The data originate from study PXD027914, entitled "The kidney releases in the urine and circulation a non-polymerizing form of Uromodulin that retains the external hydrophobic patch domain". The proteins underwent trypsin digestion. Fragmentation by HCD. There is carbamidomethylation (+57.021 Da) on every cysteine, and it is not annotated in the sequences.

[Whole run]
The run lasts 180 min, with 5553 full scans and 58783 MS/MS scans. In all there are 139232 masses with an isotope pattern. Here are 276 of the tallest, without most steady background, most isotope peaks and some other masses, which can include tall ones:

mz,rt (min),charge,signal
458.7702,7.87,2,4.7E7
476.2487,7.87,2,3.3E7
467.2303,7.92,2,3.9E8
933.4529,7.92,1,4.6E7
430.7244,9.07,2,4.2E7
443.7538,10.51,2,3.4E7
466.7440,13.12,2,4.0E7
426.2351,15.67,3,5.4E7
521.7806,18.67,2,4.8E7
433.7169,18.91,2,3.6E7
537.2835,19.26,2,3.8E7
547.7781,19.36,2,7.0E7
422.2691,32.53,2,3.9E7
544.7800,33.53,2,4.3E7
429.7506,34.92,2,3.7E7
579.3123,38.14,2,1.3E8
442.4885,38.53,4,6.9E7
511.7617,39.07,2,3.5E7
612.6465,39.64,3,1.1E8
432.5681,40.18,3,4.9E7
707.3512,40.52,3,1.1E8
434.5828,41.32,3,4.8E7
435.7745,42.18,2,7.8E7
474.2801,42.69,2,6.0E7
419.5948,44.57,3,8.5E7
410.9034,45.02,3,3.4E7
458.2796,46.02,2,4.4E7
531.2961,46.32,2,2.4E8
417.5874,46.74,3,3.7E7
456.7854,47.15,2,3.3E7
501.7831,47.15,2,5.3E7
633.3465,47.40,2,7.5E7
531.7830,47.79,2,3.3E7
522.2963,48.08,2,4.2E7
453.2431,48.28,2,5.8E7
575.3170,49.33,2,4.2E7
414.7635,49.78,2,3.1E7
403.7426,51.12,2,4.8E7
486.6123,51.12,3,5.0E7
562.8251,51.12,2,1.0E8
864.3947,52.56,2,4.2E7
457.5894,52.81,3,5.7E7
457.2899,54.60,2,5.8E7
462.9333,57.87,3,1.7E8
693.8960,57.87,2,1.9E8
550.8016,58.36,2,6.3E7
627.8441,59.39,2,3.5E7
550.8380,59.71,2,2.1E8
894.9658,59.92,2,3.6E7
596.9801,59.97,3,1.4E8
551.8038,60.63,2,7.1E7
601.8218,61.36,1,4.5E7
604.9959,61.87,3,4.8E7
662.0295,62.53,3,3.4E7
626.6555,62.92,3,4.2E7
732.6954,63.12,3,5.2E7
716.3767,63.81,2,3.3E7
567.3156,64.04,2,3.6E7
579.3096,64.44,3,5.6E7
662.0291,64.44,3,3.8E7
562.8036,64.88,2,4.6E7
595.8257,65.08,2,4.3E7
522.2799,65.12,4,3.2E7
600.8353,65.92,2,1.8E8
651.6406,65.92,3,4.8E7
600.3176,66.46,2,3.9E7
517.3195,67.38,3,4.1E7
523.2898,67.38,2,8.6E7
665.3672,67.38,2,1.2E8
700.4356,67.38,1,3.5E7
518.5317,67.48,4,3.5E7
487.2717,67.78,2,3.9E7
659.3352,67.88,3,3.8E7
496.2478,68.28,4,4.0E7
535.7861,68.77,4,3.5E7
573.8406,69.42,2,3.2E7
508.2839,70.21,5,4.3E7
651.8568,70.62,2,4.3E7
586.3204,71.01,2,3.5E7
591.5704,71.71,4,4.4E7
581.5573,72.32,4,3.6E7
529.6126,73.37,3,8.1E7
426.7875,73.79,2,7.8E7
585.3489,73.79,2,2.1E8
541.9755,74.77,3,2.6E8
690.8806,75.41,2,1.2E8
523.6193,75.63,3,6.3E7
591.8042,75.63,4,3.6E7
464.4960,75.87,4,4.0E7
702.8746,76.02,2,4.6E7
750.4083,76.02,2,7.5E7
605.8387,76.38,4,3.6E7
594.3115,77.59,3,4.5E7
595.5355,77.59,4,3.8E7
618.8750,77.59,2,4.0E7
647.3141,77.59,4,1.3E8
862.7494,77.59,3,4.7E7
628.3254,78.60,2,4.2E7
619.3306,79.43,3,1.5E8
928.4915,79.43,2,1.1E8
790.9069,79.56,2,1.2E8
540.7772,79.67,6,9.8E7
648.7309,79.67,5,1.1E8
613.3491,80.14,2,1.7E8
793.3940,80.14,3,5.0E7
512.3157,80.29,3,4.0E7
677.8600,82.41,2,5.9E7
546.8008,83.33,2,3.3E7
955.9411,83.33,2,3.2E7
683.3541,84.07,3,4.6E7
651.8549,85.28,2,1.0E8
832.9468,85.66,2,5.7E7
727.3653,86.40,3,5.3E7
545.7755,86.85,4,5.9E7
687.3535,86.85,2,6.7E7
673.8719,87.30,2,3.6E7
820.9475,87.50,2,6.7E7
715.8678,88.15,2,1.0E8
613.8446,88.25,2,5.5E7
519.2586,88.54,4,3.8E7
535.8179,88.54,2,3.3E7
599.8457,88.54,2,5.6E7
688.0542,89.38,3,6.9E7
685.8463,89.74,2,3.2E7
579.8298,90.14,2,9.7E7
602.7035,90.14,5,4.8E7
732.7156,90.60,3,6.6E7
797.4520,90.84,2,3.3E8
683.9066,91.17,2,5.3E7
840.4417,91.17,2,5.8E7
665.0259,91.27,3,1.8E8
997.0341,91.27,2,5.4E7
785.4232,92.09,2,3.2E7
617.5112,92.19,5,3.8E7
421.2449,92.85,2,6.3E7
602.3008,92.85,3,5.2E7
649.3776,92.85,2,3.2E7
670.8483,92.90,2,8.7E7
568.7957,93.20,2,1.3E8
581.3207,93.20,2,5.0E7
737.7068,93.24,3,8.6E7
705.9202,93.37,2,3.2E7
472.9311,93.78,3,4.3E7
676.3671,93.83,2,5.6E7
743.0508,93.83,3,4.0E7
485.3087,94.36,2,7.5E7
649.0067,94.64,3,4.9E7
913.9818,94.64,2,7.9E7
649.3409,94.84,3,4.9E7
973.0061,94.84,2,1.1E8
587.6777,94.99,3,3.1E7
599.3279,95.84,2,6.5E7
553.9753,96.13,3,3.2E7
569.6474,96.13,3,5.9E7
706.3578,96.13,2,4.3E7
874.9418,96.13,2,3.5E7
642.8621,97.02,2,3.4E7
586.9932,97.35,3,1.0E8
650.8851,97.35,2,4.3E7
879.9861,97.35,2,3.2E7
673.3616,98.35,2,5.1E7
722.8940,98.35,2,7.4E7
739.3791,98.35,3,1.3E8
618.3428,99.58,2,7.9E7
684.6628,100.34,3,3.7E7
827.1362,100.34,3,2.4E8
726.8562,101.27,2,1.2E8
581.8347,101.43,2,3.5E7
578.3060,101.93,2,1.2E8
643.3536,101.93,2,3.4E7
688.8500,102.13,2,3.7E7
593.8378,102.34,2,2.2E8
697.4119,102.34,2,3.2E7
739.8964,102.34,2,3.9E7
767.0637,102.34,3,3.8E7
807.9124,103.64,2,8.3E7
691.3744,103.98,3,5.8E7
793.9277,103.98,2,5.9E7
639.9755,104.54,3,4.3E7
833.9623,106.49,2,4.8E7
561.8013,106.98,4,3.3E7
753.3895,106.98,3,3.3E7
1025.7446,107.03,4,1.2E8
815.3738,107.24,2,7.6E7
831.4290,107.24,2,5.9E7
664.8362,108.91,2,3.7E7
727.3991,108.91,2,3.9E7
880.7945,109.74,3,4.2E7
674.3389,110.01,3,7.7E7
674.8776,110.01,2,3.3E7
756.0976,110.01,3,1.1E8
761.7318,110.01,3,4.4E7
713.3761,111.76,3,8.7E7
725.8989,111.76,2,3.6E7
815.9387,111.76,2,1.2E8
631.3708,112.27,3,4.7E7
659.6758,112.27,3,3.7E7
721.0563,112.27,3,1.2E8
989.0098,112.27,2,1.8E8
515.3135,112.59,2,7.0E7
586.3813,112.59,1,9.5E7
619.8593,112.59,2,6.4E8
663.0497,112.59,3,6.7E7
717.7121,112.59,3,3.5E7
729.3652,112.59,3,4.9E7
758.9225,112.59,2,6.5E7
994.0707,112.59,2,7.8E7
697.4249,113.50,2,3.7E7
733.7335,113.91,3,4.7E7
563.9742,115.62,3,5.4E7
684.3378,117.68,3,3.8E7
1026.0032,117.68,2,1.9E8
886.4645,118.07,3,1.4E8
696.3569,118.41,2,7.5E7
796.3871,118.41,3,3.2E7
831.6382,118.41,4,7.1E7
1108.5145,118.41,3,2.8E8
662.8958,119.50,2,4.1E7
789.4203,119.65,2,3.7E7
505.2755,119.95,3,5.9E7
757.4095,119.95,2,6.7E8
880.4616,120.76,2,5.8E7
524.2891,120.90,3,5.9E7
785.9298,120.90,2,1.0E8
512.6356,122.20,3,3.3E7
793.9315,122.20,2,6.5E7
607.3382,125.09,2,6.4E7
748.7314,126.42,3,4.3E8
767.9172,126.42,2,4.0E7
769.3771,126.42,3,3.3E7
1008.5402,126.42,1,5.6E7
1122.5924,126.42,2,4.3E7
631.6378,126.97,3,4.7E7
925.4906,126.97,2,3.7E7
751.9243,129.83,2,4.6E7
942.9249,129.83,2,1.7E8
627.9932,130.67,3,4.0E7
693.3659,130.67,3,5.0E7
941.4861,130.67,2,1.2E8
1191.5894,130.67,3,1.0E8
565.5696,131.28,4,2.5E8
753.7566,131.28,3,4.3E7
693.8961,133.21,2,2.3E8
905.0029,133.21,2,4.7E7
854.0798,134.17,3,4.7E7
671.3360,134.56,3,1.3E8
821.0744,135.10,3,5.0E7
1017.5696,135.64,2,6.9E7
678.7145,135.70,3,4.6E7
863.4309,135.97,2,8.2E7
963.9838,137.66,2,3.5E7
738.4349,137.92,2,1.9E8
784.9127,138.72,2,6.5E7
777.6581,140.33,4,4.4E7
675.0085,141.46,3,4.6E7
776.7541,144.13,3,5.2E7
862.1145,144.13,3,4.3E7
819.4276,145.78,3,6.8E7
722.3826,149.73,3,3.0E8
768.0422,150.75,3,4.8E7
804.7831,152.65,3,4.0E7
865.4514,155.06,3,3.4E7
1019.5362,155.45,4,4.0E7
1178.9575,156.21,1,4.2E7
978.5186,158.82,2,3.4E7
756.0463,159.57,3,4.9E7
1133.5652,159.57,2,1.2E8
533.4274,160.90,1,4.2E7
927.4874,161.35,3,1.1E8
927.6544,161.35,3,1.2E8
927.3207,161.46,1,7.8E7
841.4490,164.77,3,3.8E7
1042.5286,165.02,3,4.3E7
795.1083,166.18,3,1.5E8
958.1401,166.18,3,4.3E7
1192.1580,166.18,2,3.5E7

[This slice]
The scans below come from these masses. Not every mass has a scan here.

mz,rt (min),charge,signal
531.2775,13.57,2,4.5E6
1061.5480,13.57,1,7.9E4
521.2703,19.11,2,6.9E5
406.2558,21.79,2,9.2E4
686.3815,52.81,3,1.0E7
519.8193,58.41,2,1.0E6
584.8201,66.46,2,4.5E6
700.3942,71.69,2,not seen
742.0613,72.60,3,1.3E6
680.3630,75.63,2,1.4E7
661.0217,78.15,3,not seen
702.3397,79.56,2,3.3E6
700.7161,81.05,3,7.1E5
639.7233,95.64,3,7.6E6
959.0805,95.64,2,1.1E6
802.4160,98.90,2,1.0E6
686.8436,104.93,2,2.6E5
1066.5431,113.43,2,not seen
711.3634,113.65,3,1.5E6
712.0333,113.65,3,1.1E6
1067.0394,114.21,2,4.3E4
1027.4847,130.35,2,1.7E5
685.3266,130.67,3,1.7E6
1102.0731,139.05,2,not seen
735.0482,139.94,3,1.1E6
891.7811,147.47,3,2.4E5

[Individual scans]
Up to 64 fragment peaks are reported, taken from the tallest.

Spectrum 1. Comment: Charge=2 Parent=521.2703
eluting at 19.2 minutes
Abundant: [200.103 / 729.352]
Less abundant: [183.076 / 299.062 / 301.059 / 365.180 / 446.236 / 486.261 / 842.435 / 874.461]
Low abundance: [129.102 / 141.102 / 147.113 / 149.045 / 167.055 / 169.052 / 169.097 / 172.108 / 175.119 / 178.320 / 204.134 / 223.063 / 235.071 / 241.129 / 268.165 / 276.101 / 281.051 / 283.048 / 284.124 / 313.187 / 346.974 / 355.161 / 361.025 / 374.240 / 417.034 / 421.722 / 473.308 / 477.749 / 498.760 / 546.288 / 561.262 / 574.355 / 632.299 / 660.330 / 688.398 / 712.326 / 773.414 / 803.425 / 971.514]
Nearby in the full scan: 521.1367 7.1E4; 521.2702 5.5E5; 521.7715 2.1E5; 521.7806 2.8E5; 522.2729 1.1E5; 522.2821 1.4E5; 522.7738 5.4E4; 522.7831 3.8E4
Top hit: AQIPADAAER
How sure: confident, 98%
Other candidates: -
Peaks accounted for:
PA-28 internal: 141.102
PA internal: 169.097
a2: 172.108
y1: 175.119
b2-17: 183.076
b2: 200.103
PAD internal: 284.124
b3: 313.187
PADA internal: 355.161
y7^2: 365.180
y8^2: 421.722
y4: 446.236
y5: 561.262
y6: 632.299
y7-17: 712.326
y7: 729.352
y8: 842.435

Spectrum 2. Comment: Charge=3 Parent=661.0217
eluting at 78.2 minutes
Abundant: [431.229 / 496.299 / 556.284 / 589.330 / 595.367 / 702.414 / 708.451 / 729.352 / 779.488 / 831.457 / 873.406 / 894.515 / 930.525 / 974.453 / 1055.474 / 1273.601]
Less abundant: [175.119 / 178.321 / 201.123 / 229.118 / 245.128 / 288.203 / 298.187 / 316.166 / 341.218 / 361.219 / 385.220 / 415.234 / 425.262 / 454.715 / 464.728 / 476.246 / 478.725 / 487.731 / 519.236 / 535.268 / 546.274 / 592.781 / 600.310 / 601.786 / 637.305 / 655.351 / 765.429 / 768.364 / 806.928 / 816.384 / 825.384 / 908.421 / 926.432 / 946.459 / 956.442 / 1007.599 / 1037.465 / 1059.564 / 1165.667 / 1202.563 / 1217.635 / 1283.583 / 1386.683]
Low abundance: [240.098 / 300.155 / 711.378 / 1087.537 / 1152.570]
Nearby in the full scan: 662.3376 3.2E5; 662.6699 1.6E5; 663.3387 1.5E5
Top hit: RVETNESGTLDALVAHIR
How sure: confident, 99%
Other candidates: -
Peaks accounted for:
y1: 175.119
VE-28 internal: 201.123
VE internal: 229.118
y2: 288.203
y5^2: 298.187
LDA internal: 300.155
b3: 385.220
y3: 425.262
b9-18^2: 478.725
b9^2: 487.731
y4: 496.299
b10-18^2: 535.268
b11-18^2: 592.781
y5: 595.367
b5: 600.310
b11^2: 601.786
b12^2: 637.305
prec-17^3: 655.351
y6: 708.451
b6: 729.352
y7: 779.488
b7: 816.384
b8: 873.406
y8: 894.515
a9: 946.459
b9-18: 956.442
b9: 974.453
y9: 1007.599
b10: 1087.537
y11: 1165.667
b11: 1202.563
b12: 1273.601
b13: 1386.683

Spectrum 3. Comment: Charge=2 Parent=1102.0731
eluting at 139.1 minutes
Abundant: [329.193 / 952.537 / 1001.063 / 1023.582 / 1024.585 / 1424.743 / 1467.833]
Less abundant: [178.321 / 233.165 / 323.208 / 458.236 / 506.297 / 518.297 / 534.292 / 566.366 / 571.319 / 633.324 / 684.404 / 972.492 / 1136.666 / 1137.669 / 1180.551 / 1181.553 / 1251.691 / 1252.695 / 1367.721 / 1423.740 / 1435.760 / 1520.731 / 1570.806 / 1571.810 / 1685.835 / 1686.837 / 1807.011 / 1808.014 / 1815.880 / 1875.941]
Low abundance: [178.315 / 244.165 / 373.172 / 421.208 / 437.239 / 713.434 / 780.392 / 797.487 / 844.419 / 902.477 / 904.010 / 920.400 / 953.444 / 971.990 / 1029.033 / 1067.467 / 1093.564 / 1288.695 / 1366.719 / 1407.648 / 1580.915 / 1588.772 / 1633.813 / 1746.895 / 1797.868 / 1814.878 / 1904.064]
Top hit: FLKEDFGDDLPEIILEPGR
How sure: confident, 99%
Other candidates: -
Peaks accounted for:
a2: 233.165
y3: 329.193
KED internal: 373.172
y4: 458.236
b4: 518.297
y5: 571.319
b5: 633.324
y6: 684.404
b6: 780.392
y7: 797.487
y17^2: 971.990
y9: 1023.582
y9 13C: 1024.585
b9: 1067.467
y10: 1136.666
y10 13C: 1137.669
b10: 1180.551
b10 13C: 1181.553
y11: 1251.691
y12: 1366.719
y12 13C: 1367.721
y13: 1423.740
y14: 1570.806
y15: 1685.835
y16-17: 1797.868
y16: 1814.878

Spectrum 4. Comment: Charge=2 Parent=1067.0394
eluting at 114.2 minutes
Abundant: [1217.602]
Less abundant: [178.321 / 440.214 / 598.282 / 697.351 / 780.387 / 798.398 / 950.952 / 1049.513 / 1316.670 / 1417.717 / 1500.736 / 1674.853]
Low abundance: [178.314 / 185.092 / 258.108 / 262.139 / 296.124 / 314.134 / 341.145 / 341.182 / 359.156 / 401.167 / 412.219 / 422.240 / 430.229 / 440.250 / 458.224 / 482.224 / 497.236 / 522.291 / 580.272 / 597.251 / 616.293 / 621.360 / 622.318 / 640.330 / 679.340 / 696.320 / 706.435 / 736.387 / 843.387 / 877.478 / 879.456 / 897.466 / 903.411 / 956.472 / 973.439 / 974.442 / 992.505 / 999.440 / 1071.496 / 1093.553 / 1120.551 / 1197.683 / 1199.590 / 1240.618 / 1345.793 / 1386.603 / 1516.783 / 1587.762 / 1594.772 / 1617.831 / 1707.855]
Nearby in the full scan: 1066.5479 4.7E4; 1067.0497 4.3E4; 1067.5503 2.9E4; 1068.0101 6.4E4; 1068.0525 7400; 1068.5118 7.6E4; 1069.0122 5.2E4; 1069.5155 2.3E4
Top hit: AGETVGTVTVPAPTDDVFIDK with an M+1 precursor
How sure: confident, 99%
Other candidates: -
Peaks accounted for:
b3: 258.108
y2: 262.139
PTD-18 internal: 296.124
PTD internal: 314.134
b4-18: 341.145
b4: 359.156
a5: 430.229
b5-18: 440.214
b5: 458.224
PAPTD internal: 482.224
b6-18: 497.236
y4: 522.291
PAPTDD internal: 597.251
b7-18: 598.282
b7: 616.293
y5: 621.360
b8-18: 697.351
y6: 736.387
b9-18: 798.398
b10-18: 897.466
y9: 1049.513
y10: 1120.551
y11-18: 1199.590
y11: 1217.602
y12: 1316.670
y13: 1417.717
y14: 1516.783
y15: 1617.831
y16: 1674.853

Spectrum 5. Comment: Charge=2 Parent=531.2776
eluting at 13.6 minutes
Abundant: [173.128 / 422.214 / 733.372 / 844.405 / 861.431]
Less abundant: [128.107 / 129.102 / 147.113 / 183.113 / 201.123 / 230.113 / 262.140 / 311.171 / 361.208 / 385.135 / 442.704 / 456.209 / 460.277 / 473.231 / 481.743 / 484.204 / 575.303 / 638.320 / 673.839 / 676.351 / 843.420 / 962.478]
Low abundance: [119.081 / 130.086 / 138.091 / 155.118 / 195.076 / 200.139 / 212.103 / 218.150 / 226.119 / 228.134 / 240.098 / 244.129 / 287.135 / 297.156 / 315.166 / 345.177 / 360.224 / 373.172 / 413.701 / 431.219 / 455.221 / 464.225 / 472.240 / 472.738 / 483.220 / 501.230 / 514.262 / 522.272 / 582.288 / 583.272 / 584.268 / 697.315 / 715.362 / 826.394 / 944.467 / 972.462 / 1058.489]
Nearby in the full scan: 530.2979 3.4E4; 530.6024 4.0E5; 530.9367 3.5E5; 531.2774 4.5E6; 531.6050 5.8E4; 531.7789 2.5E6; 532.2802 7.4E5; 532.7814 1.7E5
Top hit: VTQGTDVVDK
How sure: confident, 99%
Other candidates: -
Peaks accounted for:
y1-18: 129.102
y1-17: 130.086
y1: 147.113
a2: 173.128
b2-18: 183.113
b2: 201.123
TQ-18 internal: 212.103
TQ internal: 230.113
y2-18: 244.129
y2: 262.140
TQG internal: 287.135
b3-18: 311.171
y3: 361.208
GTDV internal: 373.172
y8-18^2: 422.214
y8^2: 431.219
y4: 460.277
y9-18^2: 472.738
y9-17^2: 473.231
y9^2: 481.743
prec-18^2: 522.272
y5: 575.303
b6-18: 584.268
y6: 676.351
y7-18: 715.362
y7: 733.372
y8-18: 843.420
y8-17: 844.405
y8: 861.431
y9-18: 944.467
y9: 962.478

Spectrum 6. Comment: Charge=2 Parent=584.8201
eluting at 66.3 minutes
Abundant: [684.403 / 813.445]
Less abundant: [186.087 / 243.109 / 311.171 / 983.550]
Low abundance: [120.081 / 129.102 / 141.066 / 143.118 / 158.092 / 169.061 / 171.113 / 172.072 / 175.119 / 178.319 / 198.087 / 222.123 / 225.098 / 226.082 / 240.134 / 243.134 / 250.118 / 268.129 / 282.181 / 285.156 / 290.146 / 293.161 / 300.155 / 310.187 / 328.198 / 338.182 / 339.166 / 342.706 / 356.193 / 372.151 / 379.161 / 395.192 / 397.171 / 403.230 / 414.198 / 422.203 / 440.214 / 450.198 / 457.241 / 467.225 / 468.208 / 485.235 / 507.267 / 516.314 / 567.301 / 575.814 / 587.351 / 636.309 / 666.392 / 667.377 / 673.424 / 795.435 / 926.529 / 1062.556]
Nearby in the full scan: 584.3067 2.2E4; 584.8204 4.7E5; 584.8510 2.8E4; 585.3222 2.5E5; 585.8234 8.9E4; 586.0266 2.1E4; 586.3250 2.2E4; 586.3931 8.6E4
Top hit: ANGLEPALLDR
How sure: confident, 99%
Other candidates: -
Peaks accounted for:
GL-28 internal: 143.118
a2: 158.092
b2-17: 169.061
GL internal: 171.113
NG internal: 172.072
y1: 175.119
b2: 186.087
b3-18: 225.098
b3-17: 226.082
b3: 243.109
LE internal: 243.134
PAL internal: 282.181
NGL internal: 285.156
y2: 290.146
GLE internal: 300.155
a4: 328.198
b4-18: 338.182
b4-17: 339.166
y6^2: 342.706
b4: 356.193
y3: 403.230
NGLE internal: 414.198
a5: 457.241
b5-18: 467.225
b5-17: 468.208
b5: 485.235
y4: 516.314
prec-18^2: 575.814
y5: 587.351
y6-18: 666.392
y6-17: 667.377
y6: 684.403
y7-18: 795.435
y7: 813.445
y8: 926.529
y9: 983.550

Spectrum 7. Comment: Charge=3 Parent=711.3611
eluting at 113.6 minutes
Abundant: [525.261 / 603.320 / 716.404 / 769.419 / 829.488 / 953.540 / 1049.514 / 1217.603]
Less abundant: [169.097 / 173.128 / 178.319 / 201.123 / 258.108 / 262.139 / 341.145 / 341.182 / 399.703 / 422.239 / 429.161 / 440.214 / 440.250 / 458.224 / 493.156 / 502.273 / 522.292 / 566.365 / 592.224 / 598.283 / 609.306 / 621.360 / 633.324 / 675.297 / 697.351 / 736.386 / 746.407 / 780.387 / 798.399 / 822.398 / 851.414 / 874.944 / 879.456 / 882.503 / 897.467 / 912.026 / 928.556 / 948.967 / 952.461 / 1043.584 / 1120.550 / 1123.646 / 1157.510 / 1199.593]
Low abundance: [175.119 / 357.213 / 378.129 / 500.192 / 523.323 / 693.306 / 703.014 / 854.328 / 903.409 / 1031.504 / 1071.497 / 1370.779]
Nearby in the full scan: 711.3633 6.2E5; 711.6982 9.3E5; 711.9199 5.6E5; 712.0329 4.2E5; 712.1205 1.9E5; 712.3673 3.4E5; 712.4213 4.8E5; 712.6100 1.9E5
Top hit: AGETVGTVTVPAPTDDVFIDK
How sure: confident, 99%
Other candidates: -
Peaks accounted for:
PA internal: 169.097
b3: 258.108
y2: 262.139
b4-18: 341.145
y3-18: 357.213
PTDD internal: 429.161
b5-18: 440.214
b5: 458.224
y4: 522.292
y9^2: 525.261
b7-18: 598.283
y11^2: 609.306
y5: 621.360
PTDDVF internal: 675.297
b8-18: 697.351
y6: 736.386
b9-18: 798.399
y7: 851.414
b10-18: 897.467
y8: 952.461
y9-18: 1031.504
y9: 1049.514
y10: 1120.550
y11-18: 1199.593
y11: 1217.603
Likely also present: SIVGIALPEAPSIR/2 at m/z 711.92, with y1 175.119, b2 201.123, y7 769.419, y8 882.503, y9 953.540, y11 1123.646

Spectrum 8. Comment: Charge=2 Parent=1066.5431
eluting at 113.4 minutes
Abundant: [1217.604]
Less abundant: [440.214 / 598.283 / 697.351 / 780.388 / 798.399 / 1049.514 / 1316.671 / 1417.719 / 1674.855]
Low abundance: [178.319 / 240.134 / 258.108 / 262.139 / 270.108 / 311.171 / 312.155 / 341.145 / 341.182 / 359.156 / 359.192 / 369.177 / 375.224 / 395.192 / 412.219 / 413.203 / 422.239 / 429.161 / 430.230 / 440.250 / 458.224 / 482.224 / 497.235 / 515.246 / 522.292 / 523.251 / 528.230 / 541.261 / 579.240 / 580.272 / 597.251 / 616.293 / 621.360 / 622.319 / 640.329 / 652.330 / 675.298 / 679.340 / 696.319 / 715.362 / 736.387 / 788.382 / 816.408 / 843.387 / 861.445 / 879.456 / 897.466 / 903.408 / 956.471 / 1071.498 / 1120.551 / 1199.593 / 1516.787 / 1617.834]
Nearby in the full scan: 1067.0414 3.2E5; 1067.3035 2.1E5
The same neutral mass as scan 7, at another charge and at about the same time. Shared peaks include scan 7's b5, y2, y4, y5, y6, y9, y10 and y11.
Top hit: AGETVGTVTVPAPTDDVFIDK
How sure: confident, 99%
Other candidates: -
Peaks accounted for:
b3: 258.108
y2: 262.139
b4-18: 341.145
b4: 359.156
TVGT internal: 359.192
y3: 375.224
PTDD internal: 429.161
a5: 430.230
b5-18: 440.214
b5: 458.224
PAPTD internal: 482.224
b6-18: 497.235
b6: 515.246
y4: 522.292
PTDDV internal: 528.230
PAPTDD internal: 597.251
b7-18: 598.283
b7: 616.293
y5: 621.360
PTDDVF internal: 675.298
b8-18: 697.351
b8: 715.362
y6: 736.387
b9-18: 798.399
b9: 816.408
b10-18: 897.466
y9: 1049.514
y10: 1120.551
y11-18: 1199.593
y11: 1217.604
y12: 1316.671
y13: 1417.719
y14: 1516.787
y15: 1617.834
y16: 1674.855

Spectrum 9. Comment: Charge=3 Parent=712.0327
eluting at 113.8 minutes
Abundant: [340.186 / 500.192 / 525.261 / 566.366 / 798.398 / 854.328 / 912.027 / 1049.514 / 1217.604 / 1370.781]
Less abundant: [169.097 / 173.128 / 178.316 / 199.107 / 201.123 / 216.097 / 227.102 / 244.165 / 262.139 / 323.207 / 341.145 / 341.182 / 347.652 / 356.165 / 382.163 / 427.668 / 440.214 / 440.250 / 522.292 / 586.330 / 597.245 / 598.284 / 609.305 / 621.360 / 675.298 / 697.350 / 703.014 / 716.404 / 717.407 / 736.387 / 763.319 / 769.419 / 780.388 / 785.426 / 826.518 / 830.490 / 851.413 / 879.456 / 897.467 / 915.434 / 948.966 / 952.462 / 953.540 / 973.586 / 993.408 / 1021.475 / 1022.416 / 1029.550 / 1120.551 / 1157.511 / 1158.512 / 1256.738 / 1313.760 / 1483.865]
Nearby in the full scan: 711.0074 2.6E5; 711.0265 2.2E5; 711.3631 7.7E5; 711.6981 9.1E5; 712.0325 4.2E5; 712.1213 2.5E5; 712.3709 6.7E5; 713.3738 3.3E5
Top hit: AGETVGTVTVPAPTDDVFIDK with an M+2 precursor
How sure: fairly confident, 90%
Other candidates: -
Peaks accounted for:
y2: 262.139
b4-18: 341.145
b5-18: 440.214
y4: 522.292
y9^2: 525.261
b7-18: 598.284
y11^2: 609.305
y5: 621.360
PTDDVF internal: 675.298
b8-18: 697.350
y6: 736.387
b9-18: 798.398
y7: 851.413
b10-18: 897.467
y8: 952.462
y9: 1049.514
y10: 1120.551
y11: 1217.604

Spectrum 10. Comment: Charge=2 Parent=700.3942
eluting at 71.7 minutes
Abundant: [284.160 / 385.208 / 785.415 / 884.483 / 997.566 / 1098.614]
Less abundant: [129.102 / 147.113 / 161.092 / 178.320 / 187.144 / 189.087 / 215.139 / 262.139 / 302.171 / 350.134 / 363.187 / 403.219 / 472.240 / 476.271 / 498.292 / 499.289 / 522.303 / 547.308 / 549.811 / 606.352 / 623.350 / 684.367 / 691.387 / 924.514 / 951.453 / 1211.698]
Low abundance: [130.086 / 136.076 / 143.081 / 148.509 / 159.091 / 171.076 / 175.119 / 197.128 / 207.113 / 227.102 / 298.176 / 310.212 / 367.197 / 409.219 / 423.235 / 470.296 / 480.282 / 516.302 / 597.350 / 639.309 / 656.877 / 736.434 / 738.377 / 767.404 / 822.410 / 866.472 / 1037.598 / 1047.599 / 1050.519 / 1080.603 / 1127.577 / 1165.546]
Top hit: STLTIVTHALTDK
How sure: confident, 99%
Other candidates: -
Peaks accounted for:
y1-18: 129.102
y1-17: 130.086
y1: 147.113
a2: 161.092
b2-18: 171.076
TL-28 internal: 187.144
b2: 189.087
TL-18 internal: 197.128
TL internal: 215.139
y2: 262.139
b3-18: 284.160
b3: 302.171
y3: 363.187
b4-18: 385.208
b4: 403.219
VTHA internal: 409.219
THAL internal: 423.235
y4: 476.271
b5-18: 498.292
y9^2: 499.289
b5: 516.302
y5: 547.308
y10^2: 549.811
y11^2: 606.352
y12^2: 656.877
y6: 684.367
prec-18^2: 691.387
y7-18: 767.404
y7: 785.415
y8-18: 866.472
y8: 884.483
b9: 924.514
y9: 997.566
b10: 1037.598
y10-18: 1080.603
y10: 1098.614
y11: 1211.698

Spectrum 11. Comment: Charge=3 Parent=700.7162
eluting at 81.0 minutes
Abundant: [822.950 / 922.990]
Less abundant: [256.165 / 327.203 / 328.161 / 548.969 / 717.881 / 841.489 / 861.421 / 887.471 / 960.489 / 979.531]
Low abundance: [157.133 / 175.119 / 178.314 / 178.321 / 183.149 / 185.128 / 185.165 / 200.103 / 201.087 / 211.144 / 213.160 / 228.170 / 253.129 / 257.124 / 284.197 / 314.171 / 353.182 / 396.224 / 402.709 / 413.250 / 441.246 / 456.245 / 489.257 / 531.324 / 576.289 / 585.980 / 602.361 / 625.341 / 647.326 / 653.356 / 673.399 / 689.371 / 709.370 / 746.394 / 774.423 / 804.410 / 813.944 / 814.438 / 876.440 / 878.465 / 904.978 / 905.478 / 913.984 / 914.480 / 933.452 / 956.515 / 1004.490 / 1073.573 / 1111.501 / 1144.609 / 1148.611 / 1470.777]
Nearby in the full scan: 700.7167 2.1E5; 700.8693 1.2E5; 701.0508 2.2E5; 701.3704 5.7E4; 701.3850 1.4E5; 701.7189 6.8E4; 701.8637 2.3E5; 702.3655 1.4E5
Top hit: [Carbamyl]-VIAEPLGGAHRDPAAAAATIR
How sure: fairly confident, 85%
Other candidates: -
Peaks accounted for:
IA-28 internal: 157.133
y1: 175.119
PL-28 internal: 183.149
IA internal: 185.128
AE internal: 201.087
PL internal: 211.144
a2: 228.170
b2: 256.165
IAE internal: 314.171
b3: 327.203
PLGGA internal: 396.224
b4: 456.245
y5: 531.324
y6: 602.361
y12^2: 625.341
y20^3: 653.356
y7: 673.399
y14^2: 689.371
y15-17^2: 709.370
y15^2: 717.881
y16^2: 774.423
y17-18^2: 813.944
y17-17^2: 814.438
y17^2: 822.950
y9: 841.489
y18-18^2: 878.465
y18^2: 887.471
y19-18^2: 913.984
y19-17^2: 914.480
y19^2: 922.990
y10: 956.515
y20^2: 979.531

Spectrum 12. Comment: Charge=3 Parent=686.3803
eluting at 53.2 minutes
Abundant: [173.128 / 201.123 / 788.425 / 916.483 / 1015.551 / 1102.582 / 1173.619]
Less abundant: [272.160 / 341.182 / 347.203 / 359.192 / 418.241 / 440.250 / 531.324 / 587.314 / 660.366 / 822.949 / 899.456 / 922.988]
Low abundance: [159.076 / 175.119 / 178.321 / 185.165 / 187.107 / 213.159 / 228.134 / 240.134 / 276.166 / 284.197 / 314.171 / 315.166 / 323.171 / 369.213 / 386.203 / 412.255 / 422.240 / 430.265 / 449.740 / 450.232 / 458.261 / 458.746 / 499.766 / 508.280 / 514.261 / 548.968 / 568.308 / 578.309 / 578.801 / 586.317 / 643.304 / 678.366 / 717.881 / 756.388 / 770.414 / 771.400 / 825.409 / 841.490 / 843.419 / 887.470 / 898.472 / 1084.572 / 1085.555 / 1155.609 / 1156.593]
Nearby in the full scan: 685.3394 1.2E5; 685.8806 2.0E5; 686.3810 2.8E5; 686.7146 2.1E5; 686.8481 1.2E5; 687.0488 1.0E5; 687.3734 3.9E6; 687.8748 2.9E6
Compared with scan 11, this peptide measures about 43.01 Da lighter. Recurring here: that scan's y1, y5, y9, y15^2, y17^2, y18^2 and y19^2. Moved by the same mass: that scan's b2 to 213.159, b3 to 284.197.
Top hit: VIAEPLGGAHRDPAAAAATIR
How sure: fairly confident, 90%
Other candidates: -
Peaks accounted for:
y1: 175.119
a2: 185.165
b2: 213.159
b3: 284.197
y5: 531.324
y15^2: 717.881
y17^2: 822.949
y9: 841.490
y18^2: 887.470
y19^2: 922.988

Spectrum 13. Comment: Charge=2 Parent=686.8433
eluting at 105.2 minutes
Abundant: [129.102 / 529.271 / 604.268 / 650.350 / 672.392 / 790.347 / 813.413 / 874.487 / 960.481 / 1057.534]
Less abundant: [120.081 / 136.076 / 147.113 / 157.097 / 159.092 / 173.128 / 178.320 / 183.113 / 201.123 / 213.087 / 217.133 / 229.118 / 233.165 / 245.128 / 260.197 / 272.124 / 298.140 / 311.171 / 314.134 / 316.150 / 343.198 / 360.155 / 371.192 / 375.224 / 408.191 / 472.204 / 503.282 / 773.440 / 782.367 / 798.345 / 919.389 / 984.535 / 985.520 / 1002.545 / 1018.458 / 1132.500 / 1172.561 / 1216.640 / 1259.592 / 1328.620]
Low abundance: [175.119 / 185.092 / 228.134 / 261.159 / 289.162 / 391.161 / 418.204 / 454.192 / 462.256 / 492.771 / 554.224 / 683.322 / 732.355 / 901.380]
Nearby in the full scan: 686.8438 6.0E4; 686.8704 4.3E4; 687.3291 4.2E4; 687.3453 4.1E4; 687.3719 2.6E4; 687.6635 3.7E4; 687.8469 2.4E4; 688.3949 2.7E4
Top hit: ISDPFYFQDLK
How sure: confident, 99%
Other candidates: -
Peaks accounted for:
imm F: 120.081
y1-18: 129.102
imm Y: 136.076
y1: 147.113
a2: 173.128
b2-18: 183.113
DP-28 internal: 185.092
b2: 201.123
DP internal: 213.087
PF-28 internal: 217.133
DL internal: 229.118
PF internal: 245.128
y2: 260.197
b3-18: 298.140
b3: 316.150
DPF internal: 360.155
y3: 375.224
FQD internal: 391.161
PFY internal: 408.191
y4: 503.282
y8^2: 529.271
YFQD internal: 554.224
y5: 650.350
PFYFQ internal: 683.322
PFYFQD internal: 798.345
y6: 813.413
y7: 960.481
y8: 1057.534
y9: 1172.561
y10: 1259.592

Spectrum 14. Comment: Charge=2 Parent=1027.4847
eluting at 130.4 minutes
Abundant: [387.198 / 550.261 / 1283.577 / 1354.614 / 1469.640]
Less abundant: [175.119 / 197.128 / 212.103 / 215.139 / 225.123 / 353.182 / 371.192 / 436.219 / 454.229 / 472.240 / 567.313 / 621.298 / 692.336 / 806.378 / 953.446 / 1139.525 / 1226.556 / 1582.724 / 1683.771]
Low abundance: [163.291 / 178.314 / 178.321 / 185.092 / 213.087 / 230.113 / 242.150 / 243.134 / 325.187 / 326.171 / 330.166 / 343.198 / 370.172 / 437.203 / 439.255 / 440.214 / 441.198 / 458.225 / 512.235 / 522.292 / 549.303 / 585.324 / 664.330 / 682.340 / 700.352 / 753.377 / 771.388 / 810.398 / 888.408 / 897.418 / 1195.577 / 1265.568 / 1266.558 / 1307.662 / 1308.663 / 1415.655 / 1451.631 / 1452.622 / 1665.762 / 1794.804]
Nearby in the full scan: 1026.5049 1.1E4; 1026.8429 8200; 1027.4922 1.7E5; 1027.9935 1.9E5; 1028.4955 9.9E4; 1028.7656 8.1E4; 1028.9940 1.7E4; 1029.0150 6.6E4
Top hit: ELQTLDAGSWFNAAYPDR
How sure: confident, 99%
Other candidates: -
Peaks accounted for:
y1: 175.119
PD-28 internal: 185.092
QT-18 internal: 212.103
PD internal: 213.087
a2: 215.139
b2-18: 225.123
QT internal: 230.113
LQ internal: 242.150
b2: 243.134
TLD internal: 330.166
a3: 343.198
b3-18: 353.182
y3-17: 370.172
b3: 371.192
y3: 387.198
b4-18: 454.229
QTLD internal: 458.225
b4: 472.240
y4: 550.261
b5-18: 567.313
b5: 585.324
y5: 621.298
b6-18: 682.340
y6: 692.336
b6: 700.352
b7-18: 753.377
b7: 771.388
y7: 806.378
b8-18: 810.398
y8: 953.446
y9: 1139.525
y10: 1226.556
y11-18: 1265.568
y11-17: 1266.558
y11: 1283.577
y12: 1354.614
b13-18: 1415.655
y13-18: 1451.631
y13-17: 1452.622
y13: 1469.640
y14: 1582.724
y15-18: 1665.762
y15: 1683.771
y16-17: 1794.804

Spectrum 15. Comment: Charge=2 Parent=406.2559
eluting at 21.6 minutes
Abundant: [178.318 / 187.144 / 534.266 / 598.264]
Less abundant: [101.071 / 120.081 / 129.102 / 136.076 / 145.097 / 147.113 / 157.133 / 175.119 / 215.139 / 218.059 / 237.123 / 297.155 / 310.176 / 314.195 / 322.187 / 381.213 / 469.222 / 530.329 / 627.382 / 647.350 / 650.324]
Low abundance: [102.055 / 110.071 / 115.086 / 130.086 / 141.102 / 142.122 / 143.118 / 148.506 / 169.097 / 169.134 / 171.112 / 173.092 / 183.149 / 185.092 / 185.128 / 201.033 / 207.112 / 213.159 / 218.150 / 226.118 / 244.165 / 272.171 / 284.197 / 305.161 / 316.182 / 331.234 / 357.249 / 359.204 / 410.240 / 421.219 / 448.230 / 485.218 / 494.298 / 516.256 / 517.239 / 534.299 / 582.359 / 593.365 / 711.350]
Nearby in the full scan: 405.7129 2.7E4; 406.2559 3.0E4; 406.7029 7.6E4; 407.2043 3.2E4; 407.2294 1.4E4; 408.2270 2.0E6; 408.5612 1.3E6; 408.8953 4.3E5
Top hit: LAPAQLAK
How sure: leaning, 70%
Other candidates: LAPSAKPK [doubtful, 5%]
More than one sequence is compatible with the scan.
Peaks accounted for under the best match:
imm Q: 101.071
y1-18: 129.102
y1-17: 130.086
y1: 147.113
a2: 157.133
b2: 185.128
y2: 218.150
y6^2: 314.195
y3: 331.234
y5: 530.329
y6: 627.382

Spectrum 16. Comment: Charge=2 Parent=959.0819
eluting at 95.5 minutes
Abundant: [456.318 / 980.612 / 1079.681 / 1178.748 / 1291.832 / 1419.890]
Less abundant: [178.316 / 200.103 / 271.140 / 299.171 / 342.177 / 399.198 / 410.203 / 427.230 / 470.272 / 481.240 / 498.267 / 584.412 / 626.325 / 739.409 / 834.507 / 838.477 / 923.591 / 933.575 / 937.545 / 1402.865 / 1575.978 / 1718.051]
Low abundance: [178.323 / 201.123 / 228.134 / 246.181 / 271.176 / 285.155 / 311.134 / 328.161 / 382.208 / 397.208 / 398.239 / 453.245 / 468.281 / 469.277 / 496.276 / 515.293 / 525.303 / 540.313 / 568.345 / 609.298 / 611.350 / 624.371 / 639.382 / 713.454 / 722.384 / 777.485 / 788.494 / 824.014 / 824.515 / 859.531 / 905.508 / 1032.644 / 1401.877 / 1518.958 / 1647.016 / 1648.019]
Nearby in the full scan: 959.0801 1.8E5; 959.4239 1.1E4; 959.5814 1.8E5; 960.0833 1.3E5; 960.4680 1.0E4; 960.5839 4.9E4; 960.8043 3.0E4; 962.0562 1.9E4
Top hit: AQAAGVQLVVGPLEKPLVK
How sure: confident, 99%
Other candidates: -
Peaks accounted for:
b2: 200.103
VQ internal: 228.134
y2: 246.181
b3: 271.140
GVQ internal: 285.155
AAGV internal: 299.171
QAAG internal: 328.161
b4: 342.177
GPLE internal: 397.208
GVQL internal: 398.239
b5: 399.198
y4: 456.318
PLEK internal: 468.281
a6: 470.272
b6-17: 481.240
b6: 498.267
y5: 584.412
b7-17: 609.298
b7: 626.325
y6: 713.454
b8-17: 722.384
b8: 739.409
y15^2: 788.494
y16^2: 824.014
y16^2 13C: 824.515
b9: 838.477
y17^2: 859.531
y8: 923.591
b10: 937.545
y9: 980.612
y10: 1079.681
y11: 1178.748
y12: 1291.832
y13-18: 1401.877
y13-17: 1402.865
y13: 1419.890
y14: 1518.958
y15: 1575.978
y16: 1647.016
y16 13C: 1648.019
y17: 1718.051

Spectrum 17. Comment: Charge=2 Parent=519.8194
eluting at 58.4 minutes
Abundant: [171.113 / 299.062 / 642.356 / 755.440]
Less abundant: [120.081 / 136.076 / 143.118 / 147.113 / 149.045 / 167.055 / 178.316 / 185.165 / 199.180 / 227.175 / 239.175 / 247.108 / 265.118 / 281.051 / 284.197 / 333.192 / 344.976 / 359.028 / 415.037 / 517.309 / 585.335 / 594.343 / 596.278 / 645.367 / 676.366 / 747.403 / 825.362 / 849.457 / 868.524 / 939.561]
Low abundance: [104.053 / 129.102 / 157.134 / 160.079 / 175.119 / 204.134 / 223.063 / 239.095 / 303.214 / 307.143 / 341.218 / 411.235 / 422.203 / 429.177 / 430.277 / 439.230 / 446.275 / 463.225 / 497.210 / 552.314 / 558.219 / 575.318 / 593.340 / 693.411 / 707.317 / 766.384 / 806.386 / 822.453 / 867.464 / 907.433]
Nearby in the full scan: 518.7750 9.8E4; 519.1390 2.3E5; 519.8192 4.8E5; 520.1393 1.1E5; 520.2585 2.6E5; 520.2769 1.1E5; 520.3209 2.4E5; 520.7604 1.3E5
Top hit: VAIIGPNGIGK
How sure: confident, 99%
Other candidates: -
Peaks accounted for:
y1-18: 129.102
a2: 143.118
y1: 147.113
b2: 171.113
y2: 204.134
b3: 284.197
PNGIG internal: 439.230
y6: 585.335
y7: 642.356
y8: 755.440
y9: 868.524
y10: 939.561

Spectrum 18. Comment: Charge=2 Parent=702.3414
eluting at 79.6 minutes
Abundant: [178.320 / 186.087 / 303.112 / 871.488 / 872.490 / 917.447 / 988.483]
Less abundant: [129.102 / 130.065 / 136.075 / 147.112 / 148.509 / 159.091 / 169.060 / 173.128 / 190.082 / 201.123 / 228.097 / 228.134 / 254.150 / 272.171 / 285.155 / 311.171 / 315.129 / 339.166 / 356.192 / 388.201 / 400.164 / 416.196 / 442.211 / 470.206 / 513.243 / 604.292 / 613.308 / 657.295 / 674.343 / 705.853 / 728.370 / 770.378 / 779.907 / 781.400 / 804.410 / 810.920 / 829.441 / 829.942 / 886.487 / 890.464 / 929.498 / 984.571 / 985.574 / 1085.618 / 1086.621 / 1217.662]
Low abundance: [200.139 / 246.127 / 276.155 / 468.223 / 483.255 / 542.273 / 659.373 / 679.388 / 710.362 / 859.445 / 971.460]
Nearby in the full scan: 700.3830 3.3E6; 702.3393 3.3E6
Top hit: MGNLAFLGSHSVNG
How sure: confident, 99%
Other candidates: -
Peaks accounted for:
y2: 190.082
GNL internal: 285.155
b3: 303.112
GNLA internal: 356.192
a4: 388.201
b4: 416.196
b5-17: 470.206
y5: 513.243
y7: 657.295
y8: 770.378
b8: 804.410
y9: 917.447
y10-17: 971.460
y10: 988.483

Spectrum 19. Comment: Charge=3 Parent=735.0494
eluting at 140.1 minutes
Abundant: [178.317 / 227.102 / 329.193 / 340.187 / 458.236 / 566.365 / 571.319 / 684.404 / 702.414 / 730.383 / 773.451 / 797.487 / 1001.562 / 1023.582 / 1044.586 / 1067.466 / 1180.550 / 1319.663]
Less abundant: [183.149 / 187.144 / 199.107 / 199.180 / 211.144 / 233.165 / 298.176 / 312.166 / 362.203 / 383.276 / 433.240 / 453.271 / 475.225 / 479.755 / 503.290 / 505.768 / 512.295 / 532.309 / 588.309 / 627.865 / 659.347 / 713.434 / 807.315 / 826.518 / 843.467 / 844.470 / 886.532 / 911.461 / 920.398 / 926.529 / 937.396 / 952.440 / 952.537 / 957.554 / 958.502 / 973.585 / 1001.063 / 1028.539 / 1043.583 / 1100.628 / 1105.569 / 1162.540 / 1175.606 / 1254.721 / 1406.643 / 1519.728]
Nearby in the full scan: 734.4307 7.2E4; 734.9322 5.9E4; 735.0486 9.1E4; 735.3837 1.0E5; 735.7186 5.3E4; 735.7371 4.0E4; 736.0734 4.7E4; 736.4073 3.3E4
Same neutral mass as scan 3, in a different charge state. Recurring here: scan 3's b9, b10, y3, y4, y5, y6, y7 and y9.
Top hit: FLKEDFGDDLPEIILEPGR
How sure: confident, 99%
Other candidates: -
Peaks accounted for:
LP-28 internal: 183.149
PE-28 internal: 199.107
LP internal: 211.144
PE internal: 227.102
a2: 233.165
y3-17: 312.166
y3: 329.193
LPE internal: 340.187
LPEI internal: 453.271
y4: 458.236
y9-18^2: 503.290
y9^2: 512.295
y5: 571.319
y6: 684.404
y7: 797.487
y8: 926.529
b8: 952.440
y9: 1023.582
y18^2: 1028.539
b9: 1067.466
b10-18: 1162.540
b10: 1180.550
b12: 1406.643
b13: 1519.728

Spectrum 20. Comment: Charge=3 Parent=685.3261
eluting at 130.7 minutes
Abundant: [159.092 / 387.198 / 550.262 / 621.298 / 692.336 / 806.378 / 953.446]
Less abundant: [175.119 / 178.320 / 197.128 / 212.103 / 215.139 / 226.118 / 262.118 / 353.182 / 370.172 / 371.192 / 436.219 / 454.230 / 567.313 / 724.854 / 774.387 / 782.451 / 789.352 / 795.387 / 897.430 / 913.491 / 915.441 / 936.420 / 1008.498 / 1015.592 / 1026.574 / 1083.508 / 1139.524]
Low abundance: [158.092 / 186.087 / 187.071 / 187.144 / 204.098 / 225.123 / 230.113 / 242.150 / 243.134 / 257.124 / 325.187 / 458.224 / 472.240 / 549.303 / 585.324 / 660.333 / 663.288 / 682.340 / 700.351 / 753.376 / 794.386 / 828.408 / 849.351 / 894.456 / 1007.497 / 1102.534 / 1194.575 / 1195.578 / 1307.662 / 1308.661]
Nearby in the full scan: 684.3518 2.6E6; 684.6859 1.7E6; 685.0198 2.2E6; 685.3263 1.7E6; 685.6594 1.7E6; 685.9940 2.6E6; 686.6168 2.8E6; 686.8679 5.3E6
Same neutral mass as scan 14, at another charge and at about the same time. Recurring here: that scan's y1, y3, y4, y5, y6, y7, y8 and y9.
Top hit: ELQTLDAGSWFNAAYPDR
How sure: confident, 99%
Other candidates: -
Peaks accounted for:
y1-17: 158.092
imm W: 159.092
y1: 175.119
NA internal: 186.087
DA internal: 187.071
QT-18 internal: 212.103
a2: 215.139
b2-18: 225.123
QT internal: 230.113
LQ internal: 242.150
b2: 243.134
NAA internal: 257.124
FN internal: 262.118
b3-18: 353.182
y3-17: 370.172
b3: 371.192
y3: 387.198
b4-18: 454.230
QTLD internal: 458.224
b4: 472.240
y4: 550.262
b5-18: 567.313
b5: 585.324
y5: 621.298
b6-18: 682.340
y6: 692.336
b6: 700.351
b7-18: 753.376
y7-17: 789.352
y7: 806.378
b8: 828.408
b9-18: 897.430
b9: 915.441
y8-17: 936.420
y8: 953.446
b10-18: 1083.508
y9: 1139.524

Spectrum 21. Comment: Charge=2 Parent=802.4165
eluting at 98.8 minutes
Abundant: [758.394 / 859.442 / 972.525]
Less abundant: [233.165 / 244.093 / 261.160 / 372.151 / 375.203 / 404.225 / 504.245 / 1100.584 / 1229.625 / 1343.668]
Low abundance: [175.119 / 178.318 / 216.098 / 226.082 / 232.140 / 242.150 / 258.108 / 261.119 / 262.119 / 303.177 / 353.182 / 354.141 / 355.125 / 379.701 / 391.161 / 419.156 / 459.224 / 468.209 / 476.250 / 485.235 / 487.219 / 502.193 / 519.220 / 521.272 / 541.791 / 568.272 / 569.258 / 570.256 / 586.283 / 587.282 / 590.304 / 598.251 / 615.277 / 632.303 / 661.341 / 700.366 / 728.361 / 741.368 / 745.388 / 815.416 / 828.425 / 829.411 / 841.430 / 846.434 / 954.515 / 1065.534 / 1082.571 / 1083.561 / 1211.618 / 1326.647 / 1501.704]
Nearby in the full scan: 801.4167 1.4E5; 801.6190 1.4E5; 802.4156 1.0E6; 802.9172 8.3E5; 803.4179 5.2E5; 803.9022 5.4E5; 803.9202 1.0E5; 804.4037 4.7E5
Top hit: LFNEQLTPAWTAGR
How sure: confident, 99%
Other candidates: -
Peaks accounted for:
y1: 175.119
NE-28 internal: 216.098
NE-18 internal: 226.082
y2: 232.140
a2: 233.165
QL internal: 242.150
NE internal: 244.093
EQ internal: 258.108
b2: 261.160
FN internal: 262.119
y3: 303.177
NEQ-18 internal: 354.141
NEQ internal: 372.151
b3: 375.203
y7^2: 379.701
FNE internal: 391.161
y4: 404.225
a4: 476.250
NEQL internal: 485.235
b4-17: 487.219
b4: 504.245
FNEQ internal: 519.220
y10-18^2: 541.791
y5: 590.304
b5-17: 615.277
b5: 632.303
y6: 661.341
b6-17: 728.361
y7-17: 741.368
b6: 745.388
y7: 758.394
b7-18: 828.425
b7-17: 829.411
y8-18: 841.430
b7: 846.434
y8: 859.442
y9-18: 954.515
y9: 972.525
y10-18: 1082.571
y10-17: 1083.561
y10: 1100.584
y11-18: 1211.618
y11: 1229.625
y12-17: 1326.647
y12: 1343.668

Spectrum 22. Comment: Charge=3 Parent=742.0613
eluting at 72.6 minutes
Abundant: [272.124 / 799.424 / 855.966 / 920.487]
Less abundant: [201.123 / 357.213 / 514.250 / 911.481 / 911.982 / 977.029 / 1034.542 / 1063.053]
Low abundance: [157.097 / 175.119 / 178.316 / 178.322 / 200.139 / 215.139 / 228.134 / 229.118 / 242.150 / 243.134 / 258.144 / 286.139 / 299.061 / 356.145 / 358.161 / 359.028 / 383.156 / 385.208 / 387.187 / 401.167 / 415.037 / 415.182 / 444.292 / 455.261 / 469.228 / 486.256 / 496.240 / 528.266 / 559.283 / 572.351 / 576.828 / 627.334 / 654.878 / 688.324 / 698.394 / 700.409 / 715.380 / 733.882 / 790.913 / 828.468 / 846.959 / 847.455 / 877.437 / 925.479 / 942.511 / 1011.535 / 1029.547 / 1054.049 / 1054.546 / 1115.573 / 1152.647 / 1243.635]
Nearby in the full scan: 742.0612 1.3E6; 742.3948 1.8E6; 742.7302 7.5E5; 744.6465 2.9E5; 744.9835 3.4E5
Top hit: VGDIEIDSSRPLNQQQGLVR
How sure: confident, 99%
Other candidates: -
Peaks accounted for:
b2: 157.097
y1: 175.119
LN-28 internal: 200.139
DI-28 internal: 201.123
IE-28 internal: 215.139
LN internal: 228.134
DI internal: 229.118
IE internal: 243.134
b3: 272.124
GDI internal: 286.139
a4: 357.213
DIE internal: 358.161
b4: 385.208
GDIE internal: 415.182
y4: 444.292
a5: 486.256
b5-18: 496.240
b5: 514.250
y5: 572.351
y10^2: 576.828
b6: 627.334
y11^2: 654.878
y12^2: 698.394
y6: 700.409
y14-17^2: 790.913
y14^2: 799.424
y7: 828.468
y15-18^2: 846.959
y15-17^2: 847.455
y15^2: 855.966
y16-18^2: 911.481
y16-17^2: 911.982
y16^2: 920.487
y8-17: 925.479
y8: 942.511
y17^2: 977.029
y18^2: 1034.542
y19-18^2: 1054.049
y19-17^2: 1054.546
y19^2: 1063.053
y10: 1152.647

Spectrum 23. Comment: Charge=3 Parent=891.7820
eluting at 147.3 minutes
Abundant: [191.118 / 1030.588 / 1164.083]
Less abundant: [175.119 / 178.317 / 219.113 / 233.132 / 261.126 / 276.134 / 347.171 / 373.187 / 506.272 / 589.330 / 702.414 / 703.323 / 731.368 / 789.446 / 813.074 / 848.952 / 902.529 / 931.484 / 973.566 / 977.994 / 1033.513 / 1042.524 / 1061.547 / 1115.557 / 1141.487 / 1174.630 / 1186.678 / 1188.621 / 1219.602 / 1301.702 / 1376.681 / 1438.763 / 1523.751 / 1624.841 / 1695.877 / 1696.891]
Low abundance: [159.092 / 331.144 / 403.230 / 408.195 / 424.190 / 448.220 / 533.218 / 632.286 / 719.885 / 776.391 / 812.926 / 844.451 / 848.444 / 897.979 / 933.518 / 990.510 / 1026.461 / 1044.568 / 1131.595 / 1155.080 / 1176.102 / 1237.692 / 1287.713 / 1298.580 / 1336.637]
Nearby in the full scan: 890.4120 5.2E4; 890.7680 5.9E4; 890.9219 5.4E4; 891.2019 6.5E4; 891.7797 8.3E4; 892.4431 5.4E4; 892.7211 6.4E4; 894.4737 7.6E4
Top hit: AFQPFQCVAWHDGVGALSLSVIDR
How sure: confident, 99%
Other candidates: -
Peaks accounted for:
imm W: 159.092
y1: 175.119
a2: 191.118
b2: 219.113
FQ internal: 276.134
CVA internal: 331.144
b3: 347.171
FQP internal: 373.187
y3: 403.230
PFQC internal: 533.218
y5: 589.330
PFQCV internal: 632.286
y6: 702.414
PFQCVA internal: 703.323
y14^2: 719.885
y21^3: 776.391
y7: 789.446
y15^2: 812.926
y16^2: 848.444
y17^2: 897.979
y8: 902.529
y9: 973.566
y18^2: 977.994
y10: 1030.588
y19-17^2: 1033.513
y20^2: 1115.557
y21-18^2: 1155.080
y21^2: 1164.083
y12: 1186.678
y22-17^2: 1219.602
y13: 1301.702
y14: 1438.763
y15: 1624.841
y16: 1695.877
y16 13C: 1696.891

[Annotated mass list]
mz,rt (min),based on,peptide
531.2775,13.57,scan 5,VTQGTDVVDK
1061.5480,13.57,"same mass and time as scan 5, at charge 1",VTQGTDVVDK
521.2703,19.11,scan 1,AQIPADAAER
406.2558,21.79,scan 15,LAPAQLAK (uncertain)
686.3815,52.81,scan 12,VIAEPLGGAHRDPAAAAATIR
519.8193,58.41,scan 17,VAIIGPNGIGK
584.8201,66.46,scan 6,ANGLEPALLDR
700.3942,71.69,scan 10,STLTIVTHALTDK
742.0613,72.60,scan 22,VGDIEIDSSRPLNQQQGLVR
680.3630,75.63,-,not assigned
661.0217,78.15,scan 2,RVETNESGTLDALVAHIR
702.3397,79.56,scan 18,MGNLAFLGSHSVNG
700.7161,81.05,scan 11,[Carbamyl]-VIAEPLGGAHRDPAAAAATIR
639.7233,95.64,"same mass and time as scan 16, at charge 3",AQAAGVQLVVGPLEKPLVK
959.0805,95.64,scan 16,AQAAGVQLVVGPLEKPLVK
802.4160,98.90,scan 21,LFNEQLTPAWTAGR
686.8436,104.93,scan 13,ISDPFYFQDLK
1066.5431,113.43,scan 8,AGETVGTVTVPAPTDDVFIDK
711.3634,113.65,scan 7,AGETVGTVTVPAPTDDVFIDK
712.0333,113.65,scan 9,AGETVGTVTVPAPTDDVFIDK with an M+2 precursor
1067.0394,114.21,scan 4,AGETVGTVTVPAPTDDVFIDK with an M+1 precursor
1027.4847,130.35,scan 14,ELQTLDAGSWFNAAYPDR
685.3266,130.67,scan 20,ELQTLDAGSWFNAAYPDR
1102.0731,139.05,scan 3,FLKEDFGDDLPEIILEPGR
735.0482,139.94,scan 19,FLKEDFGDDLPEIILEPGR
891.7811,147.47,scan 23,AFQPFQCVAWHDGVGALSLSVIDR